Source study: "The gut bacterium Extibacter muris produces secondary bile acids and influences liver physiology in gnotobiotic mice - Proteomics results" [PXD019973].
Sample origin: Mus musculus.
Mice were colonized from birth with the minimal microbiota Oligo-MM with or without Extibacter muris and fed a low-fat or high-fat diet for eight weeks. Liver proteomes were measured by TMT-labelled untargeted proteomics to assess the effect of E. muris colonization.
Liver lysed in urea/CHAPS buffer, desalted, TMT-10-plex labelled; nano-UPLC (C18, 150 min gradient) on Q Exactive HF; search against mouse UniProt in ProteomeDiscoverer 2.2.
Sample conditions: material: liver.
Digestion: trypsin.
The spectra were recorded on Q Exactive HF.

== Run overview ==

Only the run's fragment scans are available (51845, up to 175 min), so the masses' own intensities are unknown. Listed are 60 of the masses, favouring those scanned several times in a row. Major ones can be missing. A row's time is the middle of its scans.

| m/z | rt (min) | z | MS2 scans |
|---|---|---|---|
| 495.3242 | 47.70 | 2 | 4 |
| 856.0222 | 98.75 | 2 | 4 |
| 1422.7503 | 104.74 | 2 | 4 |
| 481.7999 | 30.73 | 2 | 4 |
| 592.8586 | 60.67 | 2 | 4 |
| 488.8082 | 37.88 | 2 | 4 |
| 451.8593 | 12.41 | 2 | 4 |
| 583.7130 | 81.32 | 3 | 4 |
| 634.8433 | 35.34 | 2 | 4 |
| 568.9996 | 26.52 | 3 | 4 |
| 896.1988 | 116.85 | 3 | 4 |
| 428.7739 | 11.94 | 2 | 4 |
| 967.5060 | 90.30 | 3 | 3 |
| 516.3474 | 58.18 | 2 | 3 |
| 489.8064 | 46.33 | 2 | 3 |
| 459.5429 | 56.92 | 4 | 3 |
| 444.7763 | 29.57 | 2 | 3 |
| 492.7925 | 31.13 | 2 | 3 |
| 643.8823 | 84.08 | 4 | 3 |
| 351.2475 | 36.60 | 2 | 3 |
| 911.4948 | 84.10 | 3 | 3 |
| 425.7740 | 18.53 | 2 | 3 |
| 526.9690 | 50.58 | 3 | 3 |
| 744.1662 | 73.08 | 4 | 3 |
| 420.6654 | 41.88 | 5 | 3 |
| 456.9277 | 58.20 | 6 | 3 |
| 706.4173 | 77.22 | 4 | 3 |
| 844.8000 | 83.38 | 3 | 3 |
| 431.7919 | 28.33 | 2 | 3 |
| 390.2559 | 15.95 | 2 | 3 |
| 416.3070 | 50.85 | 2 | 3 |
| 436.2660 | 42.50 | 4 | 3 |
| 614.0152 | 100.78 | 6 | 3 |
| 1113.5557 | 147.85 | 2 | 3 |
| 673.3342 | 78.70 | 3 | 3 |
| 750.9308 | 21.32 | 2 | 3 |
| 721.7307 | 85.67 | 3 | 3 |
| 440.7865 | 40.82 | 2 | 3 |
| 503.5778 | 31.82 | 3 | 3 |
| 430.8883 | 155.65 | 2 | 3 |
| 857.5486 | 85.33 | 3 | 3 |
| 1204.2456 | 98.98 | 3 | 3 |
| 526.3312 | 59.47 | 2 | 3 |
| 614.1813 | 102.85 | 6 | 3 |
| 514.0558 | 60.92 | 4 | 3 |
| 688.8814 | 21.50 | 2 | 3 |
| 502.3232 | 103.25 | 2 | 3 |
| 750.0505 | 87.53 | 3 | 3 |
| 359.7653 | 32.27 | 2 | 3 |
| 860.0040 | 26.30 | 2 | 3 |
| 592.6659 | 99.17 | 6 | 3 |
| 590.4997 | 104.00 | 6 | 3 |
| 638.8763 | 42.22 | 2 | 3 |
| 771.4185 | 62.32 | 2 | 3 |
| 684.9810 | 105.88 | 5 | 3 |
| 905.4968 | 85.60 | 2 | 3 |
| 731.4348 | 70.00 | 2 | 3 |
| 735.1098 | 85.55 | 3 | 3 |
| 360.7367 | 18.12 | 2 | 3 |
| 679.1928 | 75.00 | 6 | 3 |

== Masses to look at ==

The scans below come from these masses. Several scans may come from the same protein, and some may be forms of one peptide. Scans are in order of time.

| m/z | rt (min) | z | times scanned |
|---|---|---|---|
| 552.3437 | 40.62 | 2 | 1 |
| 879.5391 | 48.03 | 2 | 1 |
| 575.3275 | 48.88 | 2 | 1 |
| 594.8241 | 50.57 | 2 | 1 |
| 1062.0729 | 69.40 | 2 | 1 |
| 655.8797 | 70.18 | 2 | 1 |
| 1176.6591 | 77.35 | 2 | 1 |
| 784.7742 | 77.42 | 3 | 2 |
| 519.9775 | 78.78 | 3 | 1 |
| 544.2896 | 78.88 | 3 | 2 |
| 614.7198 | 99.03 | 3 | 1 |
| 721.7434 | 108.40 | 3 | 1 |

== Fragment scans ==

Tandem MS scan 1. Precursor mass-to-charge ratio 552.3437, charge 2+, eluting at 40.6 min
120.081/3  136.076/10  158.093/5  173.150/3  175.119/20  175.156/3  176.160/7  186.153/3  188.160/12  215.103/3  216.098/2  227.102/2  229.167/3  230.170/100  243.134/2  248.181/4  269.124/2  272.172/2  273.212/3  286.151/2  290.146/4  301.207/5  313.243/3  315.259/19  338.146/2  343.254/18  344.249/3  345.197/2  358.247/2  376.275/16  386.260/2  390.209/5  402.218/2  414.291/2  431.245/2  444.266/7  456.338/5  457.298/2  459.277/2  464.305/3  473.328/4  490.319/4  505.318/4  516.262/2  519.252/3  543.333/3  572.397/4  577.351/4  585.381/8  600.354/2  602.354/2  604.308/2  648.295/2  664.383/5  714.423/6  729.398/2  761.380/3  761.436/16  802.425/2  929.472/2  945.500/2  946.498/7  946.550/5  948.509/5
Putative peptide: [TMT6plex]-IPSSGGK[TMT6plex] - very strong
Peak annotations:
230.170: cleaved tag
315.259: a1
343.254: b1
376.275: y1
490.319: y3
577.351: y4
664.383: y5
761.436: y6

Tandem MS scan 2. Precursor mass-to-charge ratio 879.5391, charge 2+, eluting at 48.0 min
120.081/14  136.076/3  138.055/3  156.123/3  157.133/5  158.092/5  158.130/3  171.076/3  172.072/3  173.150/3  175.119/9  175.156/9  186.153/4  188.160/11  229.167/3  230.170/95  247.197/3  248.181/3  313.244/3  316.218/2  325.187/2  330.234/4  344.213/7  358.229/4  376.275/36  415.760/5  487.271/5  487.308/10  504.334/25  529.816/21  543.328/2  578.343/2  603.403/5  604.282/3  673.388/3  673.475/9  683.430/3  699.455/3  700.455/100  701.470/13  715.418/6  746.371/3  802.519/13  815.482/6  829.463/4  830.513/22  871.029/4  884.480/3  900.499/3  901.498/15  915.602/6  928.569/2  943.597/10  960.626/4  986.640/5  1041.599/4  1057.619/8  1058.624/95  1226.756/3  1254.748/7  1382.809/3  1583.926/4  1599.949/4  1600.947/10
Putative peptide: [TMT6plex]-NK[TMT6plex]ELDPVQK[TMT6plex] - very strong
Peak annotations:
230.170: cleaved tag
316.218: a1
325.187: internal PVQ
344.213: b1
376.275: y1
487.308: y2-NH3
504.334: y2
529.816: b5^2
578.343: b6^2
603.403: y3
673.475: a2
683.430: y4-NH3
700.455: y4
701.470: b2
715.418: internal K[TMT6plex]ELD
802.519: a3
815.482: y5
830.513: b3
871.029: prec-NH3^2
915.602: a4
928.569: y6
943.597: b4
1041.599: b5-NH3
1058.624: b5
1226.756: a7
1254.748: b7
1382.809: b8

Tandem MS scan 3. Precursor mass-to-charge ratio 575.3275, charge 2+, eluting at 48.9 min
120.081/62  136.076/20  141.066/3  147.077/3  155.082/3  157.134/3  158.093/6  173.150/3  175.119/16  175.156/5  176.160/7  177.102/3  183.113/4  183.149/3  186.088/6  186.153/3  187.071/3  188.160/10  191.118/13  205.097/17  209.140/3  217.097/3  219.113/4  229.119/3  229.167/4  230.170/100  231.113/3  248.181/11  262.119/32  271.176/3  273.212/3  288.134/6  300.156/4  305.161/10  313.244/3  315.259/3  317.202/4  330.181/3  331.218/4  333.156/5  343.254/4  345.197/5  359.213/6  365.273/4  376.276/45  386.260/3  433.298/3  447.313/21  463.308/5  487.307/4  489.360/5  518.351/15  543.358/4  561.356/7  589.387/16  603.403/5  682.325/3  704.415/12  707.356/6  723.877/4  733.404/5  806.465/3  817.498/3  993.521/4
Putative peptide: FGGALDAAAK[TMT6plex] - very strong
Peak annotations:
120.081: imm(F)
177.102: a2
186.088: internal GGA
205.097: b2
230.170: cleaved tag
262.119: b3
300.156: internal ALD
305.161: a4
333.156: b4
376.276: y1
447.313: y2
518.351: y3
589.387: y4
704.415: y5
817.498: y6

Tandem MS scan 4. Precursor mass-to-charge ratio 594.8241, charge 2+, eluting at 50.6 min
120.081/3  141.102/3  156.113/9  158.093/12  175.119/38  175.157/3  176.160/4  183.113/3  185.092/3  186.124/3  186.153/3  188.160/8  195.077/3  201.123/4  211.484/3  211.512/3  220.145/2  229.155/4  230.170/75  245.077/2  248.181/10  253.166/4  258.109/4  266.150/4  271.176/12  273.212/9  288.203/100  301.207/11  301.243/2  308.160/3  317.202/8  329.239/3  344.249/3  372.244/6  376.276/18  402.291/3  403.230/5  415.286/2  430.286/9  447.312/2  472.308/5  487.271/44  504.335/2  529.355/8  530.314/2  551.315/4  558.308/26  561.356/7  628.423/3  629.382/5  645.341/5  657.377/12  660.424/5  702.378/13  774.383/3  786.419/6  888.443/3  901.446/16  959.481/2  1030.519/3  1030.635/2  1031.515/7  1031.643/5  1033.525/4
Putative peptide: [TMT6plex]-AADAVEDLR - very strong
Peak annotations:
158.093: y1-NH3
175.119: y1
230.170: cleaved tag
245.077: internal ED
258.109: internal ADA
271.176: y2-NH3
273.212: a1
288.203: y2
301.207: b1
344.249: a2
372.244: b2
403.230: y3
487.271: b3
530.314: a4
558.308: b4
629.382: a5
657.377: b5
702.378: y6
786.419: b6
888.443: y8
901.446: b7

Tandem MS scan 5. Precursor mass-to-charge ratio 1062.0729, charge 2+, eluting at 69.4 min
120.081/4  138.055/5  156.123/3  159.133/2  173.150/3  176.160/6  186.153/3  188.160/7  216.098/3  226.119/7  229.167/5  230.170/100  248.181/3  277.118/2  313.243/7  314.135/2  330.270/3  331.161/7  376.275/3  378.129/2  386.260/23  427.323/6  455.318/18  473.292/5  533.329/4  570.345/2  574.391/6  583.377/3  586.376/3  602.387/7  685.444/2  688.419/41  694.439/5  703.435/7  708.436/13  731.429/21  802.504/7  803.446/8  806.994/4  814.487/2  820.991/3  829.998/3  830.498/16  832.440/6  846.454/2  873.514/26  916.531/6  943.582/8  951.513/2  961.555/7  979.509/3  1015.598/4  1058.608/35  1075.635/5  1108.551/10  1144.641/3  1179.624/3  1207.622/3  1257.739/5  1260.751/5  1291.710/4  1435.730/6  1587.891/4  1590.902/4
Putative peptide: FDDPK[TMT6plex]FEVIDK[TMT6plex]PQS - very strong
Peak annotations:
120.081: imm(F)
216.098: y2-H2O
230.170: cleaved tag
314.135: y3-NH3
331.161: y3
378.129: b3
570.345: internal DPK[TMT6plex]
583.377: internal K[TMT6plex]PQ
586.376: internal IDK[TMT6plex]
602.387: internal PK[TMT6plex]F
685.444: internal VIDK[TMT6plex]
688.419: y4
731.429: internal PK[TMT6plex]FE
803.446: y5
830.498: internal PK[TMT6plex]FEV
832.440: b5
873.514: y11^2
916.531: y6
943.582: internal PK[TMT6plex]FEVI
951.513: a6
979.509: b6
1015.598: y7
1108.551: b7
1144.641: y8
1179.624: a8
1207.622: b8
1291.710: y9
1435.730: b10

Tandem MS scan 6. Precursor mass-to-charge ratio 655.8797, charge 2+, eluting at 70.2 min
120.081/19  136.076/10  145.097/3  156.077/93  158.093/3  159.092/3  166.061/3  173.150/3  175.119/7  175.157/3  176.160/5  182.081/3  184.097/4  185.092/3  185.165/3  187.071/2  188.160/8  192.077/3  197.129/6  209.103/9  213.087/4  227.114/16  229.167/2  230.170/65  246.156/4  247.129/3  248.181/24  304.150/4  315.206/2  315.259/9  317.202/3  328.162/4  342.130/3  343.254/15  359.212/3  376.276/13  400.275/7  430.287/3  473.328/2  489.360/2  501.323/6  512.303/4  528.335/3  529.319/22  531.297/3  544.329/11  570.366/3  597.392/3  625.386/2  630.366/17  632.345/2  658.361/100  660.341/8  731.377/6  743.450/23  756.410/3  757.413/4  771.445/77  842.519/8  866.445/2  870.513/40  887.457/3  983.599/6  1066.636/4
Putative peptide: [TMT6plex]-IGEEIVITAH - very strong
Peak annotations:
156.077: y1
187.071: internal GE
209.103: y2-H2O
227.114: y2
230.170: cleaved tag
315.259: a1
328.162: y3
343.254: b1
400.275: b2
501.323: a3
529.319: b3
630.366: a4
658.361: b4
743.450: a5
771.445: b5
842.519: a6
870.513: b6
983.599: b7
1066.636: b8-H2O

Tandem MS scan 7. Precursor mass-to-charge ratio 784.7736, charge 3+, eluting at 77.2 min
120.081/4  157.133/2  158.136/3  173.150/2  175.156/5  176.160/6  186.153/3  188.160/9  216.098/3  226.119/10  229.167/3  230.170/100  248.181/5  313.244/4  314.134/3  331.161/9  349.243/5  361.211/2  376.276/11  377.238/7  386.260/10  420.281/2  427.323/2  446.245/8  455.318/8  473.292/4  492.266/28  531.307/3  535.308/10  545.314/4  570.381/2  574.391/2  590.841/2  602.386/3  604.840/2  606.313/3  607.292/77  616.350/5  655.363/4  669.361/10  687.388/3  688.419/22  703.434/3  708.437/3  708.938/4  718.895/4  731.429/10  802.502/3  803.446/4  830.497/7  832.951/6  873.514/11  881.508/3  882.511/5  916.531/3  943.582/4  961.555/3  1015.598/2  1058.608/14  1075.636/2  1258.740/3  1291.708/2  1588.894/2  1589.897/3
Against scan 5, this peptide measures about 229.17 Da heavier. Recurring here: scan 5's y3, y4, y5, y6, y7, y9 and y11^2. Shifted by that mass: that scan's b3 to 607.292.
Putative peptide: [TMT6plex]-FDDPK[TMT6plex]FEVIDK[TMT6plex]PQS - very strong
Peak annotations:
120.081: imm(F)
216.098: y2-H2O
230.170: cleaved tag
314.134: y3-NH3
331.161: y3
349.243: a1
377.238: b1
492.266: b2
531.307: b5^2
602.386: internal PK[TMT6plex]F
604.840: b6^2
607.292: b3
669.361: b7^2
688.419: y4
718.895: b8^2
731.429: internal PK[TMT6plex]FE
803.446: y5
830.497: internal PK[TMT6plex]FEV
832.951: b10^2
873.514: y11^2
916.531: y6
943.582: internal PK[TMT6plex]FEVI
1015.598: y7
1291.708: y9

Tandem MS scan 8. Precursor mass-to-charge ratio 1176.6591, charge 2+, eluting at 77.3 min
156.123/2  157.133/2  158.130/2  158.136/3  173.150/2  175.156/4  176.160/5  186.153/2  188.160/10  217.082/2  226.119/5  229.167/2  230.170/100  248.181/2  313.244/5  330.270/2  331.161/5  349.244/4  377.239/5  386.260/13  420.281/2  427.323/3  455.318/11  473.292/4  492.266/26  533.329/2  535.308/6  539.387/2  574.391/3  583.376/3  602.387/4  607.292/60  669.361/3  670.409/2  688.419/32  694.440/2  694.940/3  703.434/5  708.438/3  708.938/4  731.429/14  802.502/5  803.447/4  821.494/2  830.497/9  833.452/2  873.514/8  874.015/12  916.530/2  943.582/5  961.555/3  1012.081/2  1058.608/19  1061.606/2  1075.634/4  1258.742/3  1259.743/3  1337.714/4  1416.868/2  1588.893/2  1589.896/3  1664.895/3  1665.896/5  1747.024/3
Same neutral mass as scan 7, at another charge and at about the same time. Recurring here: that scan's b2, b3, b7^2, y3, y4, y5, y6 and y11^2.
Putative peptide: [TMT6plex]-FDDPK[TMT6plex]FEVIDK[TMT6plex]PQS - very strong
Peak annotations:
217.082: y2-NH3
230.170: cleaved tag
331.161: y3
349.244: a1
377.239: b1
492.266: b2
583.376: internal K[TMT6plex]PQ
602.387: internal PK[TMT6plex]F
607.292: b3
669.361: b7^2
670.409: y4-H2O
688.419: y4
731.429: internal PK[TMT6plex]FE
803.447: y5
830.497: internal PK[TMT6plex]FEV
873.514: y11^2
874.015: y11^2 isotope
916.530: y6
943.582: internal PK[TMT6plex]FEVI
1061.606: b5
1337.714: b7
1664.895: b10
1665.896: b10 isotope

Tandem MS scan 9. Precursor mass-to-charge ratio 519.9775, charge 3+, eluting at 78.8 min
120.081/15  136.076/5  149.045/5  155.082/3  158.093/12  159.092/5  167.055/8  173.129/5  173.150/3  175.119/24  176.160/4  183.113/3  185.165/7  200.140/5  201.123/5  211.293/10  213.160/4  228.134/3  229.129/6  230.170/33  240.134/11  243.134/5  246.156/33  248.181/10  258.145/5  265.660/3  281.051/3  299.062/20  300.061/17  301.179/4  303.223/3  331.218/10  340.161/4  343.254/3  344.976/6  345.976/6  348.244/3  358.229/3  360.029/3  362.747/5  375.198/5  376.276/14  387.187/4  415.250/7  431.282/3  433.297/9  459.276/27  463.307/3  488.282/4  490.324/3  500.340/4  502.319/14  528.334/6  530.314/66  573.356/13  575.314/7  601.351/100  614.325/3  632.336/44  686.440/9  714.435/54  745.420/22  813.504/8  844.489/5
Putative peptide: [TMT6plex]-TQAALVLGSLEAR - very strong
Peak annotations:
158.093: y1-NH3
173.129: internal SL-CO
175.119: y1
183.113: internal SL-H2O
185.165: internal LV-CO
201.123: internal SL
213.160: internal LV
229.129: y2-NH3
230.170: cleaved tag
240.134: internal LGS-H2O
243.134: internal LE
246.156: y2
258.145: internal LGS
303.223: a1
331.218: b1
375.198: y3
387.187: internal GSLE
431.282: a2
459.276: b2
488.282: y4
502.319: a3
530.314: b3
573.356: a4
575.314: y5
601.351: b4
614.325: y6-H2O
632.336: y6
686.440: a5
714.435: b5
745.420: y7
813.504: b6
844.489: y8

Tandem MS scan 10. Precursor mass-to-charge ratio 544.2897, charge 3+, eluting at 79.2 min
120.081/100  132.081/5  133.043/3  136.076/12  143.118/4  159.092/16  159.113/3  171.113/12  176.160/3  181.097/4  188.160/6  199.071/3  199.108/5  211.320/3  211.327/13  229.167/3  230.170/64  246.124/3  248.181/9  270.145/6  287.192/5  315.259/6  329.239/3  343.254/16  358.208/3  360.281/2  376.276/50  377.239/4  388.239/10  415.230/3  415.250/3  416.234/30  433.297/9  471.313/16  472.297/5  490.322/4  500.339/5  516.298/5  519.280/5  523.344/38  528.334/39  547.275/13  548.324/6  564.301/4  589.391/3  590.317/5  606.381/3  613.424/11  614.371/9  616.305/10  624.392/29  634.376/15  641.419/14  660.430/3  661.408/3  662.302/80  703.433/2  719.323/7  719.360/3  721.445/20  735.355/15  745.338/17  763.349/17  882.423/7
Putative peptide: [TMT6plex]-GEMDTFPTFK[TMT6plex] - very strong
Peak annotations:
120.081: imm(F)
171.113: internal PT-CO
181.097: internal PT-H2O
199.108: internal PT
230.170: cleaved tag
287.192: b1
376.276: y1
388.239: a2
416.234: b2
519.280: a3
523.344: y2
547.275: b3
606.381: y3-H2O
624.392: y3
662.302: b4
703.433: y4-H2O
721.445: y4
735.355: a5
745.338: b5-H2O
763.349: b5

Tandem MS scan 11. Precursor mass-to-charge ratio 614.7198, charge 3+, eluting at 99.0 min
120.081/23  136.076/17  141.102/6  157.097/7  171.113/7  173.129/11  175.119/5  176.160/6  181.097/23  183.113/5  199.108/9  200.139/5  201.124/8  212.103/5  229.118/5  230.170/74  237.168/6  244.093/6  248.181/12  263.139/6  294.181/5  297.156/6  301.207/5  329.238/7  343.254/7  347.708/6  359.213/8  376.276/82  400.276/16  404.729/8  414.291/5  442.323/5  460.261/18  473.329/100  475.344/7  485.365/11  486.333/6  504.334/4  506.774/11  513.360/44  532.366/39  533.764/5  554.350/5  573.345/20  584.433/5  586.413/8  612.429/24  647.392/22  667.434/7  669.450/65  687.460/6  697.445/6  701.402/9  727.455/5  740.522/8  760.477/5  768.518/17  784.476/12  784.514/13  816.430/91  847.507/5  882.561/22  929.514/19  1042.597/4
Putative peptide: [TMT6plex]-LGLVGVNLSLDGVK[TMT6plex] - very strong
Peak annotations:
230.170: cleaved tag
343.254: b1
376.276: y1
400.276: b2
475.344: y2
485.365: a3
513.360: b3
532.366: y3
584.433: a4
612.429: b4
647.392: y4
669.450: b5
740.522: a6
760.477: y5
768.518: b6
847.507: y6
882.561: b7

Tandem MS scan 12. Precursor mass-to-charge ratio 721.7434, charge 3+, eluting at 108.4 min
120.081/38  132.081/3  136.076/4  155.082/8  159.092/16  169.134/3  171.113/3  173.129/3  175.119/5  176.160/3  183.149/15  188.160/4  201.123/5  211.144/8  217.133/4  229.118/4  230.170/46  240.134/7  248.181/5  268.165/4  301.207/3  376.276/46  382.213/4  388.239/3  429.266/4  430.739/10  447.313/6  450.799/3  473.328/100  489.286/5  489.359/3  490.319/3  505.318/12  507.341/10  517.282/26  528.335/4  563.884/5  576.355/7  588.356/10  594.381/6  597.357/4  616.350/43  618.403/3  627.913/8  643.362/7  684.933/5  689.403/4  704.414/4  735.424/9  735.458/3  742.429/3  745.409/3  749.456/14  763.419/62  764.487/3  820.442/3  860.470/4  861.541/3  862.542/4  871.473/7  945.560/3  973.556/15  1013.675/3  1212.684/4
Putative peptide: [TMT6plex]-GTEVFPILGSLMTDPK[TMT6plex] - very strong
Peak annotations:
120.081: imm(F)
171.113: internal LG
173.129: internal SL-CO
183.149: internal PI-CO
201.123: internal SL
211.144: internal PI
229.118: internal EV
230.170: cleaved tag
376.276: y1
388.239: b2
473.328: y2
489.286: a3
517.282: b3
588.356: y3
616.350: b4
689.403: y4
735.424: a5
745.409: b5-H2O
763.419: b5
820.442: y5
860.470: b6
945.560: a7
973.556: b7
1212.684: b10-H2O

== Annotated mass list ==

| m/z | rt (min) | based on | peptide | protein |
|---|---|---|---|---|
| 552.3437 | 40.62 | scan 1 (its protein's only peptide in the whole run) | [TMT6plex]-IPSSGGK[TMT6plex] | Olfr367 (rests on one peptide) |
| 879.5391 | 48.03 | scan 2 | [TMT6plex]-NK[TMT6plex]ELDPVQK[TMT6plex] | Atp5pf |
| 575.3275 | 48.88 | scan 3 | FGGALDAAAK[TMT6plex] | Acly |
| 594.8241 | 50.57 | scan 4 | [TMT6plex]-AADAVEDLR | Pacsin2 |
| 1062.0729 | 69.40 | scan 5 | FDDPK[TMT6plex]FEVIDK[TMT6plex]PQS | Atp5pf |
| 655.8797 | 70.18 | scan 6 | [TMT6plex]-IGEEIVITAH | Acot13 |
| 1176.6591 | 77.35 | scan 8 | [TMT6plex]-FDDPK[TMT6plex]FEVIDK[TMT6plex]PQS | Atp5pf |
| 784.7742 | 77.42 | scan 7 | [TMT6plex]-FDDPK[TMT6plex]FEVIDK[TMT6plex]PQS | Atp5pf |
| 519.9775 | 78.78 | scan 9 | [TMT6plex]-TQAALVLGSLEAR | Ftcd |
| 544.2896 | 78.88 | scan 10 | [TMT6plex]-GEMDTFPTFK[TMT6plex] | Atp5pf |
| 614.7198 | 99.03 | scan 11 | [TMT6plex]-LGLVGVNLSLDGVK[TMT6plex] | Acly |
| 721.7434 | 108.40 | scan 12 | [TMT6plex]-GTEVFPILGSLMTDPK[TMT6plex] | Cyp2a12 |

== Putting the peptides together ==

- Scans 2, 5, 7, 8 and 10: 3 peptides of ATP synthase peripheral stalk subunit F6, mitochondrial (Atp5pf, P97450). These scans cover residues 33-41 and 85-108 of its 108 residues.
- Scans 3 and 11: 2 peptides of ATP-citrate synthase (Acly, Q91V92). These scans cover residues 69-82 and 925-934 of its 1091 residues.